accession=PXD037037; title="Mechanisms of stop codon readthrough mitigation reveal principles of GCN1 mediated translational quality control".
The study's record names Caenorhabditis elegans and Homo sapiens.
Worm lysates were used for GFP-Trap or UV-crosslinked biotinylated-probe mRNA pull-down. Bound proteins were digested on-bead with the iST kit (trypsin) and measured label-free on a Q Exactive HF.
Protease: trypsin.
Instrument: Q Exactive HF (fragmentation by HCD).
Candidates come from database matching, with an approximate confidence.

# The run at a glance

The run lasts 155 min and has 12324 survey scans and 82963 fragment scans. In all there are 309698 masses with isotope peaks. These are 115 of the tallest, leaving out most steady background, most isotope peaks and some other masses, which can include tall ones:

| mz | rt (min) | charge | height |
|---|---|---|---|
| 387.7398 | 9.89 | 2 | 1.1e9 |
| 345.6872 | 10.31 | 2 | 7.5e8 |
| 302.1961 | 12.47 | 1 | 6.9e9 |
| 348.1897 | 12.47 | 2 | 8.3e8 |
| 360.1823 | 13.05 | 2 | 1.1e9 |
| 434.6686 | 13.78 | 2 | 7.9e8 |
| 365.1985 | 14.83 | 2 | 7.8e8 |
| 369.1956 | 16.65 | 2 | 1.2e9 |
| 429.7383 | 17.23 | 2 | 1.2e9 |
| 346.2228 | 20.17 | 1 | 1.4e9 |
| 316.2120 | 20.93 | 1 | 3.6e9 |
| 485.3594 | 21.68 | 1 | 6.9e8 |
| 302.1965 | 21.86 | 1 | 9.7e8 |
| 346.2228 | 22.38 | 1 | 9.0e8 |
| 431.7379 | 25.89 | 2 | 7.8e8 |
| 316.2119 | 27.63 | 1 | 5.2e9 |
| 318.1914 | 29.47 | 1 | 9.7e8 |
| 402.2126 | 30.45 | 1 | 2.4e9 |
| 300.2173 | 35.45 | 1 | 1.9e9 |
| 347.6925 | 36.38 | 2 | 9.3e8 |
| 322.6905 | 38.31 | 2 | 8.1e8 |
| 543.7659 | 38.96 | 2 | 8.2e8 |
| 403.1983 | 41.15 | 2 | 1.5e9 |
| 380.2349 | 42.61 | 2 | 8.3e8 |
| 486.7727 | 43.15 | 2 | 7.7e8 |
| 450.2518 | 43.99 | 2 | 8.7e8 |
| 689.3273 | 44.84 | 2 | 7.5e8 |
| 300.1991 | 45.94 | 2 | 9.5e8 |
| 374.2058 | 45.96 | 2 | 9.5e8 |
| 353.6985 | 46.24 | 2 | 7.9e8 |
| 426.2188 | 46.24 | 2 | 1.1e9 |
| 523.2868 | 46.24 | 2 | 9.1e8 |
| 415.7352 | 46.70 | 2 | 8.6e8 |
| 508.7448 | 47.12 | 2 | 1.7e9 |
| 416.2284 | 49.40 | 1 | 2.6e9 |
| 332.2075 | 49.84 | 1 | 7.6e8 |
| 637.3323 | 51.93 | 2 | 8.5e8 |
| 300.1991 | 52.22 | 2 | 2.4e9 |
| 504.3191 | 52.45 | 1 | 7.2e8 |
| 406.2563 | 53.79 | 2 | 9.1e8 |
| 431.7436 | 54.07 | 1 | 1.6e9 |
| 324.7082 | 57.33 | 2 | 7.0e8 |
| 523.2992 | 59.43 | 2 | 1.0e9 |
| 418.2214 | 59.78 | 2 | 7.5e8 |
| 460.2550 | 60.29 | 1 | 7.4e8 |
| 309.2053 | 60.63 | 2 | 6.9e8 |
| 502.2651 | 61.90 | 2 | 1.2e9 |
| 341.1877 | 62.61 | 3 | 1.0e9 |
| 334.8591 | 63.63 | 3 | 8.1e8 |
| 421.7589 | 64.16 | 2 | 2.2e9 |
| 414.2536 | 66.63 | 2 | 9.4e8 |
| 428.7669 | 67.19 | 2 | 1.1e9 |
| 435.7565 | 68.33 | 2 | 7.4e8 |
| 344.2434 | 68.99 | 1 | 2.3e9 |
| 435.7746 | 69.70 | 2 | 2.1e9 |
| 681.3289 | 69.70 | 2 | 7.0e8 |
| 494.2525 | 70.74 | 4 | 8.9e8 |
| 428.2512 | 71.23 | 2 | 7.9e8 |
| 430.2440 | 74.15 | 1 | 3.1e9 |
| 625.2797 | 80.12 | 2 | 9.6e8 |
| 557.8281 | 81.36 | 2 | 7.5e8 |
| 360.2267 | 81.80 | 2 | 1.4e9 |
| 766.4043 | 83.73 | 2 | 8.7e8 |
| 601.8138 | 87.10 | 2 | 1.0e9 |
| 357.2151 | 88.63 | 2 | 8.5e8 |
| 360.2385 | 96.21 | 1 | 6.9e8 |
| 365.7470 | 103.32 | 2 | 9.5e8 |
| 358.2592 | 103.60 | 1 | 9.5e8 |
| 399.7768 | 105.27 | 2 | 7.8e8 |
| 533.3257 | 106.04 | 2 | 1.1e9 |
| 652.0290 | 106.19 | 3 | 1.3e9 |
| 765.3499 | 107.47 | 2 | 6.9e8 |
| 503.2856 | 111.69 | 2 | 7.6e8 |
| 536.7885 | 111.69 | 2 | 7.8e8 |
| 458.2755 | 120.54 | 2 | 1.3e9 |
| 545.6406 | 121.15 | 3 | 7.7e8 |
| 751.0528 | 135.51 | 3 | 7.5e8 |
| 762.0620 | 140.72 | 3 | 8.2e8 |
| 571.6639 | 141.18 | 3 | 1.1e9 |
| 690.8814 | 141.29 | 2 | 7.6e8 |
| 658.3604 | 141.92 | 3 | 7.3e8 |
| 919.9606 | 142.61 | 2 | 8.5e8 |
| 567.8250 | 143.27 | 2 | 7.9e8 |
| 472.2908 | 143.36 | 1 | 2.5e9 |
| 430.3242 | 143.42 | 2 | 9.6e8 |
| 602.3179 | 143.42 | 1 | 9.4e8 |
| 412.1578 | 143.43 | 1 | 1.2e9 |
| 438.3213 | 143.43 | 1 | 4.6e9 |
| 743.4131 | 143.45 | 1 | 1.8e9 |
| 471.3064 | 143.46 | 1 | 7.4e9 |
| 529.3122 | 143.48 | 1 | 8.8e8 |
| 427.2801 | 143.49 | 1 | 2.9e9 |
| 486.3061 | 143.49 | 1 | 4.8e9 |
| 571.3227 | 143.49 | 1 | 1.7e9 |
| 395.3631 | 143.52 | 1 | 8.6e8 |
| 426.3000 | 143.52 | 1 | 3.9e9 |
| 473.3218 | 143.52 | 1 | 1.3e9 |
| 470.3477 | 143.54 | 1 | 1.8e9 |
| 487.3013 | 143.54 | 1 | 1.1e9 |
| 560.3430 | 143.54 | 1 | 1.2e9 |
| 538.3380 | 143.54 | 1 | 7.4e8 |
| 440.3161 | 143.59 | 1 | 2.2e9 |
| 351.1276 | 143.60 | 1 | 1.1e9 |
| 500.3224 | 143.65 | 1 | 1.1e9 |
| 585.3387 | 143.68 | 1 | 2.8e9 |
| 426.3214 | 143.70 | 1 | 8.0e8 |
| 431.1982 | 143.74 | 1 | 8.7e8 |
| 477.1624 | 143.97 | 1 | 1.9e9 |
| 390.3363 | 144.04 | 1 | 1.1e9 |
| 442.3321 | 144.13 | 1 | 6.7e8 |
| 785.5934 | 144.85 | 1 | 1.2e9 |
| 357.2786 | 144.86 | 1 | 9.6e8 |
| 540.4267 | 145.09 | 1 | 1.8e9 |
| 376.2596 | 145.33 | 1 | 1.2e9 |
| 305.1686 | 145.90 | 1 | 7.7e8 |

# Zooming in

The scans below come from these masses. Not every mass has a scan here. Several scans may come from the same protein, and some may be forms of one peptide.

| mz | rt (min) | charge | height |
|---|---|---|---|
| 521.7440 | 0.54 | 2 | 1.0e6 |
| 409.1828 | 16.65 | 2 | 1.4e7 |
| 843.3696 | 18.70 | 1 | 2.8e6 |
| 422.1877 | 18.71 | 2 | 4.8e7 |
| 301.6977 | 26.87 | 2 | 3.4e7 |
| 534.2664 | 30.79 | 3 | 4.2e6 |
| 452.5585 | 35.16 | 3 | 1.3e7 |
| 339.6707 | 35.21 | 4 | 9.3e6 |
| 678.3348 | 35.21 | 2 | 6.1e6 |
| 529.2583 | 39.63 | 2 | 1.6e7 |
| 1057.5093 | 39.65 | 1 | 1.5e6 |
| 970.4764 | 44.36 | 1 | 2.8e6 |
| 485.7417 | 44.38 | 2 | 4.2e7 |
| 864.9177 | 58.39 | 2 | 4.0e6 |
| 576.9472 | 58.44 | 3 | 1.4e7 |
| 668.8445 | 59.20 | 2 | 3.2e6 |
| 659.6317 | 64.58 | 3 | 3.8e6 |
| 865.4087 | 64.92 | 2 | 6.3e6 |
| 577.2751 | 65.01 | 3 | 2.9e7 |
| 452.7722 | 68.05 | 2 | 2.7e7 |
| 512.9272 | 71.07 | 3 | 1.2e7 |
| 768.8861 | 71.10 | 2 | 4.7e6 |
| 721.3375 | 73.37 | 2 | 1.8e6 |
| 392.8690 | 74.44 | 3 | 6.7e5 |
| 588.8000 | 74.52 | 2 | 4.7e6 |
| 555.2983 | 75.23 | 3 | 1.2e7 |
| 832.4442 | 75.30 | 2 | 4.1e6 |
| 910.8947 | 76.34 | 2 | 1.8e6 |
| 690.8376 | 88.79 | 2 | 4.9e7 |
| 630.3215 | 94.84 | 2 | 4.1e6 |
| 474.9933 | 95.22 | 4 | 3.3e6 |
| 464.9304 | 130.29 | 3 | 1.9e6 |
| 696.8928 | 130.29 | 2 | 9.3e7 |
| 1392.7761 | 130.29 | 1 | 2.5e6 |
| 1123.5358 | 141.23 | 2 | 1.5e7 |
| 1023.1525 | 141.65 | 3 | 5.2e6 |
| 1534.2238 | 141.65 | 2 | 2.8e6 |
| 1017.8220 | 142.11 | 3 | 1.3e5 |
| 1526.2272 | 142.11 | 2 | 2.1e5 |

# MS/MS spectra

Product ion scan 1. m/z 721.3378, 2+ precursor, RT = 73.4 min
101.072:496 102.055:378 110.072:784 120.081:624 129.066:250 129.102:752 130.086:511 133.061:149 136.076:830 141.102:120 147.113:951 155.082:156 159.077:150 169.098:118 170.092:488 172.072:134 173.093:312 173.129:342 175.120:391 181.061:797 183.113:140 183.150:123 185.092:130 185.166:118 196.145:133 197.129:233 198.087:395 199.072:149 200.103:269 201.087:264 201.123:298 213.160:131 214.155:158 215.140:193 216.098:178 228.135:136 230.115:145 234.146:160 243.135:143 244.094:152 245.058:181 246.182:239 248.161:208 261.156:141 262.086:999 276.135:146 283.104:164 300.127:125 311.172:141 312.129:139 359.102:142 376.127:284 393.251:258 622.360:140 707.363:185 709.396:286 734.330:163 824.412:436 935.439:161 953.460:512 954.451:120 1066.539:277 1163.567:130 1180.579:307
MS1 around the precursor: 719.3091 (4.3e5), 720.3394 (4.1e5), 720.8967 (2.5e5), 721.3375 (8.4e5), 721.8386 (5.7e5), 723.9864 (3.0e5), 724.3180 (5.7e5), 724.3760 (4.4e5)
Proposed sequence: NM[+15.9949]NLEDSTQFVK
Confidence: very strong
From: Calcium-transporting ATPase (sca-1, G5EEK8)
Fragment assignments:
y1 147.113
y2 246.182
y3 393.251
y5 622.360
y6 709.396
y7 824.412
y8 953.460
y9 1066.539
y10 1180.579
b2 262.086
b3 376.127
y1-H2O 129.102
y1-NH3 130.086
y8-H2O 935.439
y10-NH3 1163.567
b2-CH4SO 198.087
b2-NH3 245.058
b3-CH4SO 312.129
b3-NH3 359.102
immonium Q 101.072
immonium E 102.055
immonium F 120.081

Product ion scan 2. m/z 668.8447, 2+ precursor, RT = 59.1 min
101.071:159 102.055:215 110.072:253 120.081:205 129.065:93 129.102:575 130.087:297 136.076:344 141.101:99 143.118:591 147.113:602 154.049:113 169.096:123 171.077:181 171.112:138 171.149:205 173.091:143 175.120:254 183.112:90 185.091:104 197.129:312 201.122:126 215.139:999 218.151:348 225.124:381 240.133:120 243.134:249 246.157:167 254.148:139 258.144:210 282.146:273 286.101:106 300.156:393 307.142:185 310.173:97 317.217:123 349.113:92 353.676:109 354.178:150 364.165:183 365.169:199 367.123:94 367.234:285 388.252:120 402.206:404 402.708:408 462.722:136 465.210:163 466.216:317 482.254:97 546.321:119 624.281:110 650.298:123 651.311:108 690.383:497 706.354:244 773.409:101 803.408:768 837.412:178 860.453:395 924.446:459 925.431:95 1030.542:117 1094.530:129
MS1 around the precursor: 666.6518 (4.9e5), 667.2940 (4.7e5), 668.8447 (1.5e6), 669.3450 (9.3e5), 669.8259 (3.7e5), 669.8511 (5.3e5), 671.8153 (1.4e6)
Proposed sequence: EIGISM[+15.9949]GSGTAVAK
Confidence: very strong
From: Calcium-transporting ATPase (sca-1, G5EEK8)
Fragment assignments:
y1 147.113
y2 218.151
y3 317.217
y4 388.252
y6 546.321
y8 690.383
y9 837.412
y10 924.446
y10 2+ 462.722
y12 1094.530
b2 243.134
b3 300.156
y1-H2O 129.102
y1-NH3 130.087
y2-NH3 201.122
y10-CH4SO 860.453
b2-H2O 225.124
b3-H2O 282.146
b5-H2O 482.254
a1 102.055
a2 215.139
internal GIS-H2O 240.133
internal GIS 258.144

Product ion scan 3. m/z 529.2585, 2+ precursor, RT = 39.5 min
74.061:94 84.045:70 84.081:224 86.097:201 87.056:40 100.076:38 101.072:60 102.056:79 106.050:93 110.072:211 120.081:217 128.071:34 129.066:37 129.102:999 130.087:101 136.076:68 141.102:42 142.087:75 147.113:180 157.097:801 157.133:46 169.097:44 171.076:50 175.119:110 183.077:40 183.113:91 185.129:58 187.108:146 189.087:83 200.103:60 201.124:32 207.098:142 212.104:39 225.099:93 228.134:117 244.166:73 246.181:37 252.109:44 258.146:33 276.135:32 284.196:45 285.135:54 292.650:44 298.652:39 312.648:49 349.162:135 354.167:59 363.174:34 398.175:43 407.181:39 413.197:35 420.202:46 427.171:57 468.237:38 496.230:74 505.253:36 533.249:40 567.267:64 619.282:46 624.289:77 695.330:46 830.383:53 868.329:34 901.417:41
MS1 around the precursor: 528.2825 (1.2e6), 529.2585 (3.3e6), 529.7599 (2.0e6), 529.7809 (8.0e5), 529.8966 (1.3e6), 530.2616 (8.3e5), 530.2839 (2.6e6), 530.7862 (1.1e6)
Proposed sequence: GVAPNHFQTS
Confidence: very strong
From: Small ribosomal subunit protein eS19 (rps-19, O18650)
Fragment assignments:
y1 106.050
y2 207.098
y5 619.282
y7 830.383
y8 901.417
b2 157.097
b3 228.134
y2-H2O 189.087
y7-NH3 2+ 407.181
a2 129.102
internal AP-CO 141.102
internal AP 169.097
internal PN 212.104
internal NH 252.109
internal FQ 276.135
internal HF 285.135
internal PNH 349.162
internal HFQ 413.197
internal APNH 420.202
internal PNHF 496.230
internal PNHFQ 624.289
immonium T 74.061
immonium Q-NH3 84.045
immonium N 87.056
immonium Q 101.072
immonium H 110.072
immonium F 120.081

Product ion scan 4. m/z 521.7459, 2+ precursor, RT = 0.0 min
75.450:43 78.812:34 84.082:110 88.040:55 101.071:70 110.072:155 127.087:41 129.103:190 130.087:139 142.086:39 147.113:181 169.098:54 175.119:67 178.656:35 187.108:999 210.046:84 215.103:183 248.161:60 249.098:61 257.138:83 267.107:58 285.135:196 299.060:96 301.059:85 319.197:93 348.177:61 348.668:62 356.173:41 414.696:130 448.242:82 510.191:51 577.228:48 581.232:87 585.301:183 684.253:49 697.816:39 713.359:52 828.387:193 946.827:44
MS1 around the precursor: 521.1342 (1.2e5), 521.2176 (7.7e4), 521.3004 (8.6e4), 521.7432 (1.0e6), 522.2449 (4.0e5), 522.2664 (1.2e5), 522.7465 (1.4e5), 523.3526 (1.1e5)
Proposed sequence: DVDQHEATK
Confidence: very strong
From: Small ribosomal subunit protein eS19 (rps-19, O18650)
Fragment assignments:
y1 147.113
y2 248.161
y3 319.197
y4 448.242
y5 585.301
y6 713.359
y7 828.387
y7 2+ 414.696
b2 215.103
y1-H2O 129.103
y1-NH3 130.087
y6-H2O 2+ 348.177
y6-NH3 2+ 348.668
a1 88.040
a2 187.108
internal HE-H2O 249.098
internal HE 267.107
immonium K-NH3 84.082
immonium Q 101.071
immonium H 110.072

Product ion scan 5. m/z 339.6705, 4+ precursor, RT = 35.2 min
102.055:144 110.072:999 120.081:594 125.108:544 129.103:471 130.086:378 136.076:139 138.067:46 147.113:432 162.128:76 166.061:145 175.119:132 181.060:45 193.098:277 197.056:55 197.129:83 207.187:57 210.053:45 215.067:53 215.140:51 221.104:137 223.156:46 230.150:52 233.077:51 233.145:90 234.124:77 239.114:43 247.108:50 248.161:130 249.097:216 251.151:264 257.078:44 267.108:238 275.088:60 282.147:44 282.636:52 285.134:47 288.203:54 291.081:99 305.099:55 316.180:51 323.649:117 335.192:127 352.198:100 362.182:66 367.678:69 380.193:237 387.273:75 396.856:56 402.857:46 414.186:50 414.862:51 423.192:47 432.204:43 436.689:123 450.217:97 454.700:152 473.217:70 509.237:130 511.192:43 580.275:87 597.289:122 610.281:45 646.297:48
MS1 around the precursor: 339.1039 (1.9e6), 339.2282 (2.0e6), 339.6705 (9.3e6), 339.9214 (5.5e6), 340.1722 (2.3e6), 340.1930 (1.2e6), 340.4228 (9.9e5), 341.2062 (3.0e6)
Proposed sequence: IHEIEHFDSTK
Confidence: very strong
From: Thymosin beta (tth-1, O17389)
Fragment assignments:
y1 147.113
y2 248.161
y3 335.192
y4 450.217
y5 597.289
y6 2+ 367.678
y7 2+ 432.204
y10 3+ 414.862
b2 251.151
b3 380.193
y1-H2O 129.103
y1-NH3 130.086
y2-H2O 230.150
y7-H2O 2+ 423.192
b3-H2O 362.182
a2 223.156
a3 352.198
internal HE-CO 239.114
internal HE-H2O 249.097
internal HE 267.108
internal HF 285.134
internal HEIE 509.237
immonium E 102.055
immonium H 110.072
immonium F 120.081

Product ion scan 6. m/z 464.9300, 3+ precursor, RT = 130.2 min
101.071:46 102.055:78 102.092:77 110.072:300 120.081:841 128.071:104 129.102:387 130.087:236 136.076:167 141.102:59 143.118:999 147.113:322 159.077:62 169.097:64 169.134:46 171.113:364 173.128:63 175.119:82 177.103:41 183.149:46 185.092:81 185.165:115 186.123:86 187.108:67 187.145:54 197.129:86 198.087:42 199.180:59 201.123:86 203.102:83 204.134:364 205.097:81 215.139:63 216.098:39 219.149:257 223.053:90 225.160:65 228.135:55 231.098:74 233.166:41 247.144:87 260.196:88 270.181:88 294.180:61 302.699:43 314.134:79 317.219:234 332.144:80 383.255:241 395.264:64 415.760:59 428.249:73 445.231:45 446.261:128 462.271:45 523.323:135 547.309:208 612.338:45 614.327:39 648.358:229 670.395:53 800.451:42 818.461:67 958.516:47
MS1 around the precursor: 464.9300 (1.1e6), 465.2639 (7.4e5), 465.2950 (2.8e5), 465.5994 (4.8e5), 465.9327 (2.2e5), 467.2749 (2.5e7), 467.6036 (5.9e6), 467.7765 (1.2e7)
Proposed sequence: GIVFGTGLTTEIGK
Confidence: very strong
From: Calcium-transporting ATPase (sca-1, G5EEK8)
Fragment assignments:
y1 147.113
y2 204.134
y3 317.219
y4 446.261
y5 547.309
y6 648.358
y8 818.461
b2 171.113
b3 270.181
y1-H2O 129.102
y1-NH3 130.087
y2-H2O 186.123
y2-NH3 187.108
y4-H2O 428.249
y8-H2O 800.451
y10-H2O 958.516
b7-H2O 614.327
a2 143.118
internal GT 159.077
internal FG-CO 177.103
internal TT-H2O 185.092
internal LT-CO 187.145
internal LT-H2O 197.129
internal GTG-H2O 198.087
internal TT 203.102
internal FG 205.097
internal LT 215.139
internal GTG 216.098
internal VF-CO 219.149
internal TE 231.098
internal VF 247.144
internal TTE-H2O 314.134
internal TTE 332.144
internal LTTE 445.231
immonium E 102.055
immonium F 120.081

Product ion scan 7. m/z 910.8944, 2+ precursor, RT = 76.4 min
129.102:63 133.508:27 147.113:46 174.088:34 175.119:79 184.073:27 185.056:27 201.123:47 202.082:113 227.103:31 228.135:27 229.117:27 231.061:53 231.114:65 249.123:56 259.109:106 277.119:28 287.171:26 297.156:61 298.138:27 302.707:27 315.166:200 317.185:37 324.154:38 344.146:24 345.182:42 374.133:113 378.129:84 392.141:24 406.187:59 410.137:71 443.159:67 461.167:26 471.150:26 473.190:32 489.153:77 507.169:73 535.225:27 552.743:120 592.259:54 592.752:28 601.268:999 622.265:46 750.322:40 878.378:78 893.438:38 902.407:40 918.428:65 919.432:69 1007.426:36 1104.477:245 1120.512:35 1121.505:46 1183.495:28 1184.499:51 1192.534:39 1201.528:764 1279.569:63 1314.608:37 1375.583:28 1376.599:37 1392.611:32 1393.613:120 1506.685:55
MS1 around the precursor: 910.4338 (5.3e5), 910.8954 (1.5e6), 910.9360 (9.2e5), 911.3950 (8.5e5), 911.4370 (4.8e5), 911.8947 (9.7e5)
Proposed sequence: EFDDLPPEQQSEAC[+57.0215]R
Confidence: very strong
From: Calcium-transporting ATPase (sca-1, G5EEK8)
Fragment assignments:
y1 175.119
y3 406.187
y4 535.225
y5 622.265
y6 750.322
y7 878.378
y8 1007.426
y9 1104.477
y9 2+ 552.743
y10 1201.528
y10 2+ 601.268
y11 1314.608
b2 277.119
b3 392.141
b4 507.169
y10-NH3 1184.499
y10-H2O 2+ 592.259
y10-NH3 2+ 592.752
b2-H2O 259.109
b3-H2O 374.133
a2 249.123
internal DL-CO 201.123
internal PE 227.103
internal DL 229.117
internal DD 231.061
internal PPE 324.154
internal DDL 344.146
internal FDD 378.129

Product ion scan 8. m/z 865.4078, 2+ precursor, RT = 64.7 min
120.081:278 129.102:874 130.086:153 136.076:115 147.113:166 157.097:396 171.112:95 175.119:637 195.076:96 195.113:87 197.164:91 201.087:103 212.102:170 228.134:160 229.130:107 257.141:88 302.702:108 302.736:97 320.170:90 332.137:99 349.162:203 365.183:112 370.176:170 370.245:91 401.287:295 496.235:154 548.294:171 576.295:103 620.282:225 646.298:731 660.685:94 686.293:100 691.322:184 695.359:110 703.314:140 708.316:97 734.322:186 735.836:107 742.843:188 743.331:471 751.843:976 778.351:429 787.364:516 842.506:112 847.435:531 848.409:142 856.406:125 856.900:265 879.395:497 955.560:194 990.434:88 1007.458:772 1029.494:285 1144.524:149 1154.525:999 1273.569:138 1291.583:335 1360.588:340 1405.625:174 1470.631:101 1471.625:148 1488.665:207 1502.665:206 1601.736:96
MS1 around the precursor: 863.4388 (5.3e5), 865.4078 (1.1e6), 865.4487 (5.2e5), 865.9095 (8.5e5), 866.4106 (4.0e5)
Against scan 3, this peptide measures about 672.30 Da heavier. Shared peaks include that scan's b2 and b3. Shifted by that mass: that scan's y1 to 778.351 (y7 here), y2 to 879.395 (y8 here), y5 to 1291.583 (y11 here).
Proposed sequence: GVAPNHFQTSAGN[+0.9840]C[+57.0215]LR
Confidence: strong
From: Small ribosomal subunit protein eS19 (rps-19, O18650)
Fragment assignments:
y1 175.119
y5 620.282
y6 691.322
y7 778.351
y8 879.395
y9 1007.458
y10 1154.525
y11 1291.583
y11 2+ 646.298
y12 1405.625
y12 2+ 703.314
y13 2+ 751.843
y14 2+ 787.364
b2 157.097
b3 228.134
b6 576.295
y9-NH3 990.434
y11-H2O 1273.569
y13-H2O 2+ 742.843
y13-NH3 2+ 743.331
a2 129.102
a6 548.294
precursor-H2O 2+ 856.406
precursor-NH3 2+ 856.900
internal VA 171.112
internal PN 212.102
internal PNH 349.162
immonium F 120.081

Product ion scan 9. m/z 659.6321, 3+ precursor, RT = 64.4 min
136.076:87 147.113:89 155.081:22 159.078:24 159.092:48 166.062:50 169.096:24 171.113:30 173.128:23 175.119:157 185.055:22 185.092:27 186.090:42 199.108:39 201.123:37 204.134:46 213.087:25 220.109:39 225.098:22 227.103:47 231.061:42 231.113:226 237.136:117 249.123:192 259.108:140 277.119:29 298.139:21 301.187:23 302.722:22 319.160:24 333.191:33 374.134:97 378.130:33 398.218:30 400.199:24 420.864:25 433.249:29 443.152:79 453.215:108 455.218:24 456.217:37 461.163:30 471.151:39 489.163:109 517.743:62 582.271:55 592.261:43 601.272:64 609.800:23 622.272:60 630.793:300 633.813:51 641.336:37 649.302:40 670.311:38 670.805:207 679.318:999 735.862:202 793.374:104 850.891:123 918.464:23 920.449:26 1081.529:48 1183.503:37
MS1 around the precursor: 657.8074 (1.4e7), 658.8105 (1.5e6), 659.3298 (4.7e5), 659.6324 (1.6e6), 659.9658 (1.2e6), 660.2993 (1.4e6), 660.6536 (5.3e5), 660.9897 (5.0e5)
Relative to scan 7, this peptide measures about 156.10 Da heavier. Shared peaks include that scan's b2 and y1. Shifted by that mass, divided by the ion's charge: that scan's y9 2+ to 630.793 (y10 2+ here), y10 2+ to 679.318 (y11 2+ here).
Proposed sequence: EFDDLPPEQQSEAC[+57.0215]RR
Confidence: very strong
From: Calcium-transporting ATPase (sca-1, G5EEK8)
Fragment assignments:
y1 175.119
y8 2+ 517.743
y9 2+ 582.271
y10 2+ 630.793
y11 2+ 679.318
y12 2+ 735.862
y13 2+ 793.374
y14 2+ 850.891
b2 277.119
y11-H2O 2+ 670.311
y11-NH3 2+ 670.805
b2-H2O 259.108
b3-H2O 374.134
b4-H2O 489.163
a2 249.123
internal PE-CO 199.108
internal PE 227.103
internal DD 231.061
internal FDD 378.130

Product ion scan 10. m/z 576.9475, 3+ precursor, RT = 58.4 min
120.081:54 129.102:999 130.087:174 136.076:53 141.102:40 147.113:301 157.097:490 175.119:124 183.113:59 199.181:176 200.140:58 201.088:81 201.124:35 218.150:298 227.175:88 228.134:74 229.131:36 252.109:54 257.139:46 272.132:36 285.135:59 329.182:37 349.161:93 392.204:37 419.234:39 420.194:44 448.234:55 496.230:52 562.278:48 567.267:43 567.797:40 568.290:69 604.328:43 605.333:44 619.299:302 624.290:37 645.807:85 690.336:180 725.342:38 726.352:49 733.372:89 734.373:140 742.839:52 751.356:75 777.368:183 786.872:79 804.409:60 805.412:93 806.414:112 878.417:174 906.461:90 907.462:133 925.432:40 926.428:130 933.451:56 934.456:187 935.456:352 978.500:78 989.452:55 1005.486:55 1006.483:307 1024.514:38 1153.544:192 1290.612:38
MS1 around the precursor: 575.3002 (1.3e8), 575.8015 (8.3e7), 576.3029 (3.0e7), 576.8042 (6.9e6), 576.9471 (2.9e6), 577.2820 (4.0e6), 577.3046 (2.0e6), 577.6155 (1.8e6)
Against scan 8, the neutral mass is about 0.98 Da lighter. The peaks in common include scan 8's b2, b3 and y1. Shifted by that mass: that scan's y5 to 619.299, y6 to 690.336, y7 to 777.368, y8 to 878.417, y9 to 1006.483.
Proposed sequence: GVAPNHFQTSAGNC[+57.0215]LR
Confidence: very strong
From: Small ribosomal subunit protein eS19 (rps-19, O18650)
Fragment assignments:
y1 175.119
y3 448.234
y4 562.278
y5 619.299
y6 690.336
y7 777.368
y8 878.417
y9 1006.483
y10 1153.544
y11 1290.612
y11 2+ 645.807
y13 2+ 751.356
y14 2+ 786.872
b2 157.097
b3 228.134
y9-NH3 989.452
y13-NH3 2+ 742.839
b9-H2O 934.456
a2 129.102
a3 200.140
internal NH 252.109
internal HF-CO 257.139
internal HF 285.135
internal PNH 349.161
internal PNHF 496.230
internal PNHFQ 624.290
internal PNHFQT 725.342
immonium F 120.081

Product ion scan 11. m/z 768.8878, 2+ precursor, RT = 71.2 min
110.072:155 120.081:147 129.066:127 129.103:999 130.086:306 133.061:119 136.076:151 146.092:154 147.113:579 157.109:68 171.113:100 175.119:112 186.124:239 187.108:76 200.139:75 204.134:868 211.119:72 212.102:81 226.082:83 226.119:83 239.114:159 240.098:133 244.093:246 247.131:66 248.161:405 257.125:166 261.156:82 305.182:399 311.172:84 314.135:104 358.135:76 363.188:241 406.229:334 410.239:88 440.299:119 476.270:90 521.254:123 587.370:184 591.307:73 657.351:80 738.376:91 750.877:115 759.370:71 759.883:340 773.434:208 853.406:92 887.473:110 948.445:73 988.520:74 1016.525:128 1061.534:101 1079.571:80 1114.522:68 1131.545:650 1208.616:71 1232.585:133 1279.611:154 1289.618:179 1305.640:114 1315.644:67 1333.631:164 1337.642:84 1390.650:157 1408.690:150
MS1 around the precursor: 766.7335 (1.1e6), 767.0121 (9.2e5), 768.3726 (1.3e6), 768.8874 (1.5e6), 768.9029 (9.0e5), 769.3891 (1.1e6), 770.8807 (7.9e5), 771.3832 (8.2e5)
Proposed sequence: RIGLFGENEDTTGK
Confidence: very strong
From: Calcium-transporting ATPase (sca-1, G5EEK8)
Fragment assignments:
y1 147.113
y2 204.134
y3 305.182
y4 406.229
y5 521.254
b4 440.299
b5 587.370
b7 773.434
b8 887.473
b9 1016.525
b10 1131.545
b11 1232.585
b12 1333.631
b13 1390.650
y1-H2O 129.103
y1-NH3 130.086
y2-H2O 186.124
y2-NH3 187.108
b10-NH3 1114.522
b12-H2O 1315.644
a9 988.520
a12 1305.640
precursor-H2O 2+ 759.883
internal IG 171.113
internal EN-H2O 226.082
internal EN 244.093
immonium F 120.081

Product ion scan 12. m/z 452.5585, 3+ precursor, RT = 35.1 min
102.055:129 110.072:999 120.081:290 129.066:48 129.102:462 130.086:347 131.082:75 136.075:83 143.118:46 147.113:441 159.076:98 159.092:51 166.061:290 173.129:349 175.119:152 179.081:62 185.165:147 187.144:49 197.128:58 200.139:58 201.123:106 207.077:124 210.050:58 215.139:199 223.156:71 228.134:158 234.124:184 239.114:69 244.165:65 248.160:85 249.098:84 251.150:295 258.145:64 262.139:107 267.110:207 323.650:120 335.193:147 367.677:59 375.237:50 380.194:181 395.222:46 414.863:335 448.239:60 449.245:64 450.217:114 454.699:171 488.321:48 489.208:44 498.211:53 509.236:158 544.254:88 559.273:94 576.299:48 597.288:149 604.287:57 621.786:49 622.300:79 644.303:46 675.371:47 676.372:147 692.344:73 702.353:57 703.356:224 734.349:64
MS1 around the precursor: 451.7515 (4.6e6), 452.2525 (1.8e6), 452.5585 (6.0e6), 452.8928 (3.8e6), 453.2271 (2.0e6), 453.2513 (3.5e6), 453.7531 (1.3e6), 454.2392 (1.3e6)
Same neutral mass as scan 5, in a different charge state and at about the same time. Shared peaks include that scan's b3, y1, y2, y3, y4, y5, y6 2+ and y10 3+.
Proposed sequence: IHEIEHFDSTK
Confidence: very strong
From: Thymosin beta (tth-1, O17389)
Fragment assignments:
y1 147.113
y2 248.160
y3 335.193
y4 450.217
y5 597.288
y6 734.349
y6 2+ 367.677
y10 2+ 621.786
y10 3+ 414.863
b2 251.150
b3 380.194
y1-H2O 129.102
y1-NH3 130.086
y3-H2O 2+ 159.092
y9-H2O 2+ 544.254
a2 223.156
internal HEIE 509.236
immonium E 102.055
immonium H 110.072
immonium F 120.081

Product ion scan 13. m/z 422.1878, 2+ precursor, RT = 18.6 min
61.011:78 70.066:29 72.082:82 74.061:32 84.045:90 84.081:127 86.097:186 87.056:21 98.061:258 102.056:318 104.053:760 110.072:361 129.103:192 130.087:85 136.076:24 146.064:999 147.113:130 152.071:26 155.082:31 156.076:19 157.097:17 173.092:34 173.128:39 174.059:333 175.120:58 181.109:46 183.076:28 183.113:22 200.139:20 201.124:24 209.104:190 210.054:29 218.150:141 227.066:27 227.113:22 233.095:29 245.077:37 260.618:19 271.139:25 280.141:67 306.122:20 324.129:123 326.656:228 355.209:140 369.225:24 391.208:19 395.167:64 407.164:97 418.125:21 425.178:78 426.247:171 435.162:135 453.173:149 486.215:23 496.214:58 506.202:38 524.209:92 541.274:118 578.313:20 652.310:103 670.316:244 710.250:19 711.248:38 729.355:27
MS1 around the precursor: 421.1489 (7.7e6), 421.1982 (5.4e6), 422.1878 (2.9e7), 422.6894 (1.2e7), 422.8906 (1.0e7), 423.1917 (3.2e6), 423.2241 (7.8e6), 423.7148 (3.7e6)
Proposed sequence: [+42.0106]-MEDAHAK
Confidence: very strong
From: Calcium-transporting ATPase (sca-1, G5EEK8)
Fragment assignments:
y1 147.113
y2 218.150
y3 355.209
y4 426.247
y5 541.274
y5 2+ 271.139
y6 670.316
b1 174.059
b3 418.125
y1-H2O 129.103
y1-NH3 130.087
y2-H2O 200.139
y2-NH3 201.124
y6-H2O 652.310
y6-H2O 2+ 326.656
a1 146.064
internal AH-CO 181.109
internal AH 209.104
internal ED-H2O 227.066
internal ED 245.077
internal AHA 280.141
internal DAH 324.129
internal DAHA 395.167
internal EDAH 453.173
immonium E-H2O 84.045
immonium K-NH3 84.081
immonium E 102.056
immonium M 104.053
immonium H 110.072

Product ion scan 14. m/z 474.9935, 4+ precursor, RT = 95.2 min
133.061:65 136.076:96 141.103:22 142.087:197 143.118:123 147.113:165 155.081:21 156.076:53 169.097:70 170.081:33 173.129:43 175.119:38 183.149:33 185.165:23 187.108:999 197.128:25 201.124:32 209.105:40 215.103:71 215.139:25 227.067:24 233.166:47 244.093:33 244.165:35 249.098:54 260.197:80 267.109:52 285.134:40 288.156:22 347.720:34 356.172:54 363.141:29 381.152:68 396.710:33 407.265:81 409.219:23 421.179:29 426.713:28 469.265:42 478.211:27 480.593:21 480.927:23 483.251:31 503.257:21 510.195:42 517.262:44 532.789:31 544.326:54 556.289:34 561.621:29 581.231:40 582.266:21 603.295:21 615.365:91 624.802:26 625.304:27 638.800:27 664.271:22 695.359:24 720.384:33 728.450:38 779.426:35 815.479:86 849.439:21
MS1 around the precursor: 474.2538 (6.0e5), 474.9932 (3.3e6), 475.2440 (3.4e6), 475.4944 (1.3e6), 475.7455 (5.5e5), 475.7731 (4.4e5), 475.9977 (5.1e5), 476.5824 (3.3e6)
Proposed sequence: DVDQHEATK[+58.0055]SIAHFLK
Confidence: moderate
From: Small ribosomal subunit protein eS19 (rps-19, O18650), if the peptide is right
Fragment assignments:
y1 147.113
y2 260.197
y3 407.265
y4 544.326
y5 615.365
y6 728.450
y7 815.479
y12 2+ 720.384
y12 3+ 480.593
y14 3+ 561.621
b2 215.103
a2 187.108
internal SI-CO 173.129
internal SI 201.124
internal AH 209.105
internal DQ 244.093
internal HE-H2O 249.098
internal HE 267.109
internal HF 285.134
internal TK[+58.0055] 288.156
internal AHF 356.172
internal DQH 381.152
internal SIAH 409.219
internal DQHE 510.195
y12 3+ isotope 480.927

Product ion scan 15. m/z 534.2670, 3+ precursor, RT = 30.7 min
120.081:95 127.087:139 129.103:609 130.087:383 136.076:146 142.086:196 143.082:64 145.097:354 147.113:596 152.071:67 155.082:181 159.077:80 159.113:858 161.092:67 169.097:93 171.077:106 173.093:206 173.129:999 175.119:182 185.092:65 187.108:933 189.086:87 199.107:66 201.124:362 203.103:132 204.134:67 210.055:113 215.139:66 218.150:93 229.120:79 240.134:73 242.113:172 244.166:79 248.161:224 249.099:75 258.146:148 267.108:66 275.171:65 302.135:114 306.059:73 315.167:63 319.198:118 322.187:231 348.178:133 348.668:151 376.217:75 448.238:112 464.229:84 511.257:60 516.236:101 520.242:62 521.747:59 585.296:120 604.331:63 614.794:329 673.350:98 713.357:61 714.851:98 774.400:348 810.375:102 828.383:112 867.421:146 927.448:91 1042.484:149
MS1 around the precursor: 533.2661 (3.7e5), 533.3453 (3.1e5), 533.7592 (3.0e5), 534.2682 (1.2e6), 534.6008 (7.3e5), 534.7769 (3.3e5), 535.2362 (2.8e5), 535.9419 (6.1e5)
Against scan 4, the neutral mass is about 558.30 Da heavier. The peaks in common include that scan's y1, y2, y3, y4, y5, y6 and y7.
Proposed sequence: ATSIK[+58.0055]DVDQHEATK
Confidence: moderate
From: Small ribosomal subunit protein eS19 (rps-19, O18650), if the peptide is right
Fragment assignments:
y1 147.113
y2 248.161
y3 319.198
y4 448.238
y5 585.296
y6 713.357
y7 828.383
y8 927.448
y8 2+ 464.229
y9 1042.484
y9 2+ 521.747
y10 2+ 614.794
y12 2+ 714.851
b2 173.093
y1-H2O 129.103
y1-NH3 130.087
y6-H2O 2+ 348.178
y6-NH3 2+ 348.668
y7-H2O 810.375
b2-H2O 155.082
b3-H2O 242.113
a2 145.097
internal EAT 302.135

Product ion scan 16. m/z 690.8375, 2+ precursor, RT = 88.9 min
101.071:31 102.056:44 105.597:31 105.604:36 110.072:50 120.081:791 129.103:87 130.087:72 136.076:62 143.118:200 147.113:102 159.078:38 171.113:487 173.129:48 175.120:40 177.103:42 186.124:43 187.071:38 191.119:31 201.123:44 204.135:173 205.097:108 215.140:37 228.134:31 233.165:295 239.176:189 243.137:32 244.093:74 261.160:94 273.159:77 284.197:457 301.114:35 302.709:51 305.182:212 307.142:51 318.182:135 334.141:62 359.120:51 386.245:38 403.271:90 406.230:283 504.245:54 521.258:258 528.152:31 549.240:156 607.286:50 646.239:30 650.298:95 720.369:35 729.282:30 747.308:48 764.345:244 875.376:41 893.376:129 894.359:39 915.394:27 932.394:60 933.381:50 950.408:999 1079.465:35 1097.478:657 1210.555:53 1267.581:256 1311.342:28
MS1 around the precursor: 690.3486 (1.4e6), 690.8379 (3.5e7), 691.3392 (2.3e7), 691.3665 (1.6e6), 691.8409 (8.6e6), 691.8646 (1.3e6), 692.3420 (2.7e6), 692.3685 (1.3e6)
Relative to scan 11, this peptide measures about 156.10 Da lighter. Recurring here: that scan's y1, y2, y3, y4 and y5. Moved by the same mass: that scan's b4 to 284.197 (b3 here).
Proposed sequence: IGLFGENEDTTGK
Confidence: very strong
From: Calcium-transporting ATPase (sca-1, G5EEK8)
Fragment assignments:
y1 147.113
y2 204.135
y3 305.182
y4 406.230
y5 521.258
y6 650.298
y7 764.345
y9 950.408
y10 1097.478
y10 2+ 549.240
y11 1210.555
y12 1267.581
b2 171.113
b3 284.197
y1-H2O 129.103
y1-NH3 130.087
y2-H2O 186.124
y8-H2O 875.376
y9-H2O 932.394
y9-NH3 933.381
y10-H2O 1079.465
a2 143.118
internal TG 159.078
internal FG-CO 177.103
internal GE 187.071
internal FG 205.097
internal LF-CO 233.165
internal EN 244.093
internal LF 261.160
internal GEN 301.114
internal GLF 318.182
internal FGE 334.141
internal NED 359.120
immonium E 102.056
immonium F 120.081

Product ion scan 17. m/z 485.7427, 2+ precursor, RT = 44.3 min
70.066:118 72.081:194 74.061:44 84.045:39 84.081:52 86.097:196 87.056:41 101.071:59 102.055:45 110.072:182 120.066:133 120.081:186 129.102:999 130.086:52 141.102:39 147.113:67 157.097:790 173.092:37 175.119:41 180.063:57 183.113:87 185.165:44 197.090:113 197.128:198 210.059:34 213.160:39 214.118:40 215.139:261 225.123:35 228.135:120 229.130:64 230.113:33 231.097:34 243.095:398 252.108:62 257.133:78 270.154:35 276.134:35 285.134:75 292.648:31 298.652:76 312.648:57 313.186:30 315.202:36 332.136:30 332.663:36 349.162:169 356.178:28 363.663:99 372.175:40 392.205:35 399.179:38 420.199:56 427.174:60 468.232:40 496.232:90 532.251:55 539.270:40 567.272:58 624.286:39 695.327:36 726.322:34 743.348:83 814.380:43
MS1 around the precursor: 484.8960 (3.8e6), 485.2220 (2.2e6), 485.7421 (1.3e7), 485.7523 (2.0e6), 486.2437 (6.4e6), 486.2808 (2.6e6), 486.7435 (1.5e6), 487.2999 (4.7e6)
Compared with scan 3, the neutral mass is about 87.03 Da lighter. The peaks in common include that scan's b2 and b3. Moved by the same mass: scan 3's y2 to 120.066 (y1 here), y5 to 532.251 (y4 here), y7 to 743.348 (y6 here), y8 to 814.380 (y7 here).
Proposed sequence: GVAPNHFQT
Confidence: strong
From: Small ribosomal subunit protein eS19 (rps-19, O18650)
Fragment assignments:
y1 120.066
y4 532.251
y6 743.348
y6 2+ 372.175
y7 814.380
b2 157.097
b3 228.135
y1-H2O 102.055
y2-H2O 230.113
y2-NH3 231.097
y6-NH3 726.322
y6-NH3 2+ 363.663
y7-NH3 2+ 399.179
a2 129.102
internal NH 252.108
internal FQ 276.134
internal HF 285.134
internal PNH 349.162
internal APNH 420.199
internal PNHF 496.232
internal PNHFQ 624.286
immonium P 70.066
immonium V 72.081
immonium T 74.061
immonium Q-NH3 84.045
immonium N 87.056
immonium Q 101.071
immonium H 110.072
immonium F 120.081

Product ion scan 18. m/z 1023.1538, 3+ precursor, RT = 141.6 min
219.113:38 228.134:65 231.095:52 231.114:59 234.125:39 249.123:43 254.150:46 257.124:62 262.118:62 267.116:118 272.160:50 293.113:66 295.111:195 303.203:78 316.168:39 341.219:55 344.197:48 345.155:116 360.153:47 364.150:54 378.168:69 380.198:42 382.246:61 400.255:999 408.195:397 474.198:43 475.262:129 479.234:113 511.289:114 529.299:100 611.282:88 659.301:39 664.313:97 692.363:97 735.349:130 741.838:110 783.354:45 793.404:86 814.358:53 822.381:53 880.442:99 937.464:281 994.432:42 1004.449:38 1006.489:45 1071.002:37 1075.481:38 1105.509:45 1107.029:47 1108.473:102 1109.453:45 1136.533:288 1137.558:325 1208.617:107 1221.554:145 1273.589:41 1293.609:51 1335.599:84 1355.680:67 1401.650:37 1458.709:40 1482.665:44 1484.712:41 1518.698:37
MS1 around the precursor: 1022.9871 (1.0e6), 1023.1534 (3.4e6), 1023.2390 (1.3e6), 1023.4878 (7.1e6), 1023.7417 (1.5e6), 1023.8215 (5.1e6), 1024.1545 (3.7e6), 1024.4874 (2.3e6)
Proposed sequence: M[+15.9949]FIAGQASGDNINFTEFAISGSTYEPVGK
Confidence: very strong
From: Calcium-transporting ATPase (sca-1, G5EEK8)
Fragment assignments:
y3 303.203
y4 400.255
y5 529.299
y6 692.363
y7 793.404
y8 880.442
y9 937.464
y12 1208.617
y13 1355.680
y14 1484.712
b2 295.111
b3 408.195
b4 479.234
b6 664.313
b7 735.349
b8 822.381
b10 994.432
b11 1108.473
b12 1221.554
b13 1335.599
b14 1482.665
y4-H2O 382.246
y5-H2O 511.289
y10-H2O 1006.489
b2-CH4SO 231.114
b3-CH4SO 344.197
a2 267.116
a3 380.198
internal FA 219.113
internal NI 228.134
internal TE 231.095
internal NF-CO 234.125
internal FT 249.123
internal PVG 254.150
internal AGQ 257.124
internal NF 262.118
internal AIS 272.160
internal YE 293.113
internal FTE-H2O 360.153
internal FTE 378.168

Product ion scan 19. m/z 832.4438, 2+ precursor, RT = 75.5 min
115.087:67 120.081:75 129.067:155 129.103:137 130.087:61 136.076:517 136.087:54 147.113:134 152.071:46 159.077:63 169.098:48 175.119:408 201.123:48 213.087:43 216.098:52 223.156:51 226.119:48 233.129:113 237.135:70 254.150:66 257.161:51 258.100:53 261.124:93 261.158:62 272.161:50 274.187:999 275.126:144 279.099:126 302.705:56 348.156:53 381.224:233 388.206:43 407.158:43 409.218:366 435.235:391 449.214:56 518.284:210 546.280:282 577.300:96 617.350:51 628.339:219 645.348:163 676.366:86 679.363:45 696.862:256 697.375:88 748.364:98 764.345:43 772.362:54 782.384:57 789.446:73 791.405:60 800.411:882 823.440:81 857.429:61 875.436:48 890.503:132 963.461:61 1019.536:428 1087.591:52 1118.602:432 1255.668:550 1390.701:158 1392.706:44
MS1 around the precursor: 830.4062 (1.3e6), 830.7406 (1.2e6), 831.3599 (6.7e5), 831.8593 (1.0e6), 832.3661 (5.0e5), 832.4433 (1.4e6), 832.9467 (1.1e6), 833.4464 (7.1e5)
Proposed sequence: SALHHVETIVSTDVR
Confidence: very strong
From: Thymosin beta (tth-1, O17389)
Fragment assignments:
y1 175.119
y2 274.187
y5 577.300
y6 676.366
y7 789.446
y8 890.503
y9 1019.536
y10 1118.602
y11 1255.668
y11 2+ 628.339
y12 1392.706
y12 2+ 696.862
b2 159.077
b3 272.161
b4 409.218
b5 546.280
b6 645.348
b8 875.436
b10 1087.591
b13 1390.701
y2-NH3 257.161
b3-H2O 254.150
b8-H2O 857.429
a4 381.224
a5 518.284
a6 617.350
precursor-H2O 2+ 823.440
internal HV 237.135
internal HH 275.126

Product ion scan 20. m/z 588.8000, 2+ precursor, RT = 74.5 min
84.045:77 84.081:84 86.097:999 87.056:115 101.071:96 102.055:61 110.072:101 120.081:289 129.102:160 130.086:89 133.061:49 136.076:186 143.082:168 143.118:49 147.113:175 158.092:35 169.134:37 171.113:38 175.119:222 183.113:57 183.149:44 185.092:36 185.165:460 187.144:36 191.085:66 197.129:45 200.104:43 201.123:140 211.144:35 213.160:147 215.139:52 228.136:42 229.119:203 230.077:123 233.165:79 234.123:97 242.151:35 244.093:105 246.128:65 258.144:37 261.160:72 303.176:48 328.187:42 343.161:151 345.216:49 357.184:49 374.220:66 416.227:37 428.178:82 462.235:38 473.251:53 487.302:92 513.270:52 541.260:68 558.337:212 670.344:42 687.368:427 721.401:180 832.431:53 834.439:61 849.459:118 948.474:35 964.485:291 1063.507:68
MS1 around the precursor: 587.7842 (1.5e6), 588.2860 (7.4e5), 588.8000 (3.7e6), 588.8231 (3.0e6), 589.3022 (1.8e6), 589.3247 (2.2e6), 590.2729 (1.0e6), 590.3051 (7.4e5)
Proposed sequence: IN[+0.9840]NFPSENLK
Confidence: very strong
From: Thymosin beta (tth-1, O17389)
Fragment assignments:
y1 147.113
y6 687.368
y7 834.439
y8 948.474
y9 1063.507
b2 229.119
b3 343.161
y1-H2O 129.102
y1-NH3 130.086
y6-NH3 670.344
a2 201.123
internal PSEN 428.178
internal PSENL 541.260
immonium E-H2O 84.045
immonium K-NH3 84.081
immonium L/I 86.097
immonium N 87.056
immonium E 102.055
immonium F 120.081

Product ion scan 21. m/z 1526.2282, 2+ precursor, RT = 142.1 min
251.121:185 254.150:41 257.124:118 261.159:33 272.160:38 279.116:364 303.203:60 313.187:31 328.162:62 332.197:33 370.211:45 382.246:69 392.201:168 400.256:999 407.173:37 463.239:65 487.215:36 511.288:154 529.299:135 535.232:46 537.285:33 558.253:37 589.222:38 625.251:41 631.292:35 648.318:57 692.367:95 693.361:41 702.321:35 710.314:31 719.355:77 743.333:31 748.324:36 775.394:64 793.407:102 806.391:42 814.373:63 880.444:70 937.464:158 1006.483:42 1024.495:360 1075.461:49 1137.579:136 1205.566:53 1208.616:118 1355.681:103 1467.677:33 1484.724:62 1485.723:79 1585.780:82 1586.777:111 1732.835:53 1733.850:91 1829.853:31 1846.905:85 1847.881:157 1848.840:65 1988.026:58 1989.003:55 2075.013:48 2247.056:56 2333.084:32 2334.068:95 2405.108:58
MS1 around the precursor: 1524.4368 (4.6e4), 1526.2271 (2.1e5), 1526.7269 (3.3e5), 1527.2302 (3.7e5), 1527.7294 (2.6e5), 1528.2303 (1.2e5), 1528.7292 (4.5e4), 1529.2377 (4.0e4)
Compared with scan 18, this peptide measures about 16.00 Da lighter. The peaks in common include that scan's y5, y6, y7, y8, y9, y12, y13 and y14. Shifted by that mass: scan 18's b2 to 279.116, b3 to 392.201, b4 to 463.239, b6 to 648.318, b7 to 719.355.
Proposed sequence: MFIAGQASGDNINFTEFAISGSTYEPVGK
Confidence: very strong
From: Calcium-transporting ATPase (sca-1, G5EEK8)
Fragment assignments:
y3 303.203
y4 400.256
y5 529.299
y6 692.367
y7 793.407
y8 880.444
y9 937.464
y10 1024.495
y11 1137.579
y12 1208.616
y13 1355.681
y14 1484.724
y15 1585.780
y16 1732.835
y17 1846.905
y22 2333.084
b2 279.116
b3 392.201
b4 463.239
b6 648.318
b7 719.355
b8 806.391
b12 1205.566
y4-H2O 382.246
y5-H2O 511.288
y7-H2O 775.394
y10-H2O 1006.483
y17-NH3 1829.853
b6-NH3 631.292
b11-NH3 1075.461
a2 251.121
internal PVG 254.150
internal AGQ 257.124
internal FI 261.159
internal AIS 272.160
internal AGQA 328.162
internal FIA 332.197
internal IAGQ 370.211
y14 isotope 1485.723
y15 isotope 1586.777
y16 isotope 1733.850

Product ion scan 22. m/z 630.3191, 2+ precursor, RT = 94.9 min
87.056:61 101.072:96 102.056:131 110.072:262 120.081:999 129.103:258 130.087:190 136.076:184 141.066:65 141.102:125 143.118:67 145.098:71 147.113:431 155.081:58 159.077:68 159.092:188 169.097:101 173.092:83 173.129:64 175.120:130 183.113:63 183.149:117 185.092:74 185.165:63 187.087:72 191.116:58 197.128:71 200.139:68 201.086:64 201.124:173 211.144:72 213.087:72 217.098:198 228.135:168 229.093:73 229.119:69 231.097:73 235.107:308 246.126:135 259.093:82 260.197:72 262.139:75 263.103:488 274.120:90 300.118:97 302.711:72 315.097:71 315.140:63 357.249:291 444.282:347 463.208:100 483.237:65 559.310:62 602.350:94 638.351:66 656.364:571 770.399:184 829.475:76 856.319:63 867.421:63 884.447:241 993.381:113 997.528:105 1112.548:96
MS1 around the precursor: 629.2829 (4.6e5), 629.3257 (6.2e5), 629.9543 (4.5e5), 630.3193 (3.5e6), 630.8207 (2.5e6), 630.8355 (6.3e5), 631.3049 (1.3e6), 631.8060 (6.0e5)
Proposed sequence: FDLNNPDSPIK
Confidence: very strong
From: Nucleolar complex protein 2 homolog (pro-2, O17580)
Fragment assignments:
y1 147.113
y2 260.197
y3 357.249
y4 444.282
y5 559.310
y6 656.364
y7 770.399
y8 884.447
y9 997.528
y10 1112.548
b2 263.103
y1-H2O 129.103
y1-NH3 130.087
y6-H2O 638.351
y8-NH3 867.421
a2 235.107
internal PI-CO 183.149
internal SP 185.092
internal LN-CO 200.139
internal DL-CO 201.124
internal PI 211.144
internal PD 213.087
internal LN 228.135
internal NN 229.093
internal DL 229.119
internal PDS 300.118
immonium N 87.056
immonium F 120.081

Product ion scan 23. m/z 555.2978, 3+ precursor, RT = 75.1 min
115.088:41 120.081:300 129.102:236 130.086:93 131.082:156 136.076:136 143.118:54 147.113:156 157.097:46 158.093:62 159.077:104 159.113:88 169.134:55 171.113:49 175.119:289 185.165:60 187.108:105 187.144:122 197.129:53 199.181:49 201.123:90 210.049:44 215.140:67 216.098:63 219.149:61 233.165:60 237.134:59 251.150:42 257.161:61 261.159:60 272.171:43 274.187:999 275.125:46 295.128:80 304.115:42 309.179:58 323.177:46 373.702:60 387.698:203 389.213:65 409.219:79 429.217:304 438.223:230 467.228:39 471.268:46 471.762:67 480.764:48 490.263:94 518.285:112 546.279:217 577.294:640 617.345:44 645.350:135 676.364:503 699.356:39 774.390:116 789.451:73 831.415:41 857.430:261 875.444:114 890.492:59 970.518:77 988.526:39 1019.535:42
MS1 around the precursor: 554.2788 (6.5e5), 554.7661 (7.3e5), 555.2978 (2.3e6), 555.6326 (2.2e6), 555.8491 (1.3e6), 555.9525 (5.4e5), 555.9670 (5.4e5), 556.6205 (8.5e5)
Same neutral mass as scan 19, at another charge and at about the same time. The peaks in common include scan 19's b8, y1, y2, y5, y6, y7, y8 and y9.
Proposed sequence: SALHHVETIVSTDVR
Confidence: very strong
From: Thymosin beta (tth-1, O17389)
Fragment assignments:
y1 175.119
y2 274.187
y3 389.213
y4 490.263
y5 577.294
y6 676.364
y7 789.451
y8 890.492
y9 1019.535
b2 159.077
b4 409.219
b5 546.279
b6 645.350
b6 2+ 323.177
b7 774.390
b7 2+ 387.698
b8 875.444
b8 2+ 438.223
b9 988.526
y1-NH3 158.093
y2-NH3 257.161
b8-H2O 857.430
b8-H2O 2+ 429.217
b9-H2O 970.518
a2 131.082
a5 518.285
internal VS-CO 159.113
internal VS 187.108
internal TI-CO 187.144
internal TI-H2O 197.129
internal TI 215.140
internal HV 237.134
internal LH 251.150
internal HH 275.125
internal STD 304.115
internal HVET 467.228

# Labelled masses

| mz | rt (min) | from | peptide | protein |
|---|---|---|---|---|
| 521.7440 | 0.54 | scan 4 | DVDQHEATK | rps-19 |
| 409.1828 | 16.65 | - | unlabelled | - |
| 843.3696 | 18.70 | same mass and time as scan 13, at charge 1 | [+42.0106]-MEDAHAK | sca-1 |
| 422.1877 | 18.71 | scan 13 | [+42.0106]-MEDAHAK | sca-1 |
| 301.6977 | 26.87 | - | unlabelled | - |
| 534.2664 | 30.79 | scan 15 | ATSIK[+58.0055]DVDQHEATK (uncertain) | rps-19, if the peptide is right |
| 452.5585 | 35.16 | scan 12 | IHEIEHFDSTK | tth-1 |
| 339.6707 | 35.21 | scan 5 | IHEIEHFDSTK | tth-1 |
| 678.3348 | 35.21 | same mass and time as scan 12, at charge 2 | IHEIEHFDSTK | tth-1 |
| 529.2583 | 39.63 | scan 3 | GVAPNHFQTS | rps-19 |
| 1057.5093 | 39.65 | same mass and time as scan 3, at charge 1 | GVAPNHFQTS | rps-19 |
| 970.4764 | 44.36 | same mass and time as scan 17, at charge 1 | GVAPNHFQT | rps-19 |
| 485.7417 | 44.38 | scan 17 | GVAPNHFQT | rps-19 |
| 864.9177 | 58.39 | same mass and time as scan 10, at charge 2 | GVAPNHFQTSAGNC[+57.0215]LR | rps-19 |
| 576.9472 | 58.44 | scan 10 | GVAPNHFQTSAGNC[+57.0215]LR | rps-19 |
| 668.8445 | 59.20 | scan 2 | EIGISM[+15.9949]GSGTAVAK | sca-1 |
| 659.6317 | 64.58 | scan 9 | EFDDLPPEQQSEAC[+57.0215]RR | sca-1 |
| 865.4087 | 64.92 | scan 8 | GVAPNHFQTSAGN[+0.9840]C[+57.0215]LR | rps-19 |
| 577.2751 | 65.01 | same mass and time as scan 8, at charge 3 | GVAPNHFQTSAGN[+0.9840]C[+57.0215]LR | rps-19 |
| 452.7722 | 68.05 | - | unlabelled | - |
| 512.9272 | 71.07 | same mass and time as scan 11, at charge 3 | RIGLFGENEDTTGK | sca-1 |
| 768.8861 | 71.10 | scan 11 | RIGLFGENEDTTGK | sca-1 |
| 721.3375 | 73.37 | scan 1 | NM[+15.9949]NLEDSTQFVK | sca-1 |
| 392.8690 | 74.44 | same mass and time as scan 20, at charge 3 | IN[+0.9840]NFPSENLK | tth-1 |
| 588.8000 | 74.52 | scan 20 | IN[+0.9840]NFPSENLK | tth-1 |
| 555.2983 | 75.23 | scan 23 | SALHHVETIVSTDVR | tth-1 |
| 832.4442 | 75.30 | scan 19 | SALHHVETIVSTDVR | tth-1 |
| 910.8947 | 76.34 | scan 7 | EFDDLPPEQQSEAC[+57.0215]R | sca-1 |
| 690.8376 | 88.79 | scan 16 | IGLFGENEDTTGK | sca-1 |
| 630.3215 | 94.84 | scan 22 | FDLNNPDSPIK | pro-2 |
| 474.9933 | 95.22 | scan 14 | DVDQHEATK[+58.0055]SIAHFLK (uncertain) | rps-19, if the peptide is right |
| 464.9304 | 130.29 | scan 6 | GIVFGTGLTTEIGK | sca-1 |
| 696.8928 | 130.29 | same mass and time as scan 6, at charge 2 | GIVFGTGLTTEIGK | sca-1 |
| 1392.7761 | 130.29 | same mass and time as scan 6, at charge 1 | GIVFGTGLTTEIGK | sca-1 |
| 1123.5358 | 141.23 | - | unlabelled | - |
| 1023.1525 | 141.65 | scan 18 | M[+15.9949]FIAGQASGDNINFTEFAISGSTYEPVGK | sca-1 |
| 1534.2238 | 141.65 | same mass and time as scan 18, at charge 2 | M[+15.9949]FIAGQASGDNINFTEFAISGSTYEPVGK | sca-1 |
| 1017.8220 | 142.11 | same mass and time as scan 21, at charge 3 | MFIAGQASGDNINFTEFAISGSTYEPVGK | sca-1 |
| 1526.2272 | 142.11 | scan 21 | MFIAGQASGDNINFTEFAISGSTYEPVGK | sca-1 |

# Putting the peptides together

- Scans 1, 2, 6, 7, 9, 11, 13, 16, 18 and 21: 9 peptides of Calcium-transporting ATPase (sca-1, G5EEK8). These scans cover residues 1-7, 223-236, 368-396, 576-587, 639-652, 658-673 and 716-729 of its 1059 residues.
- Scans 3, 4, 8, 10 and 17: 4 peptides of Small ribosomal subunit protein eS19 (rps-19, O18650). These scans cover residues 9-17 and 86-101 of its 146 residues. Scans 14 and 15 may belong here too.
- Scans 5, 12, 19, 20 and 23: 3 peptides of Thymosin beta (tth-1, O17389). These scans cover residues 51-61, 92-101 and 132-146 of its 151 residues.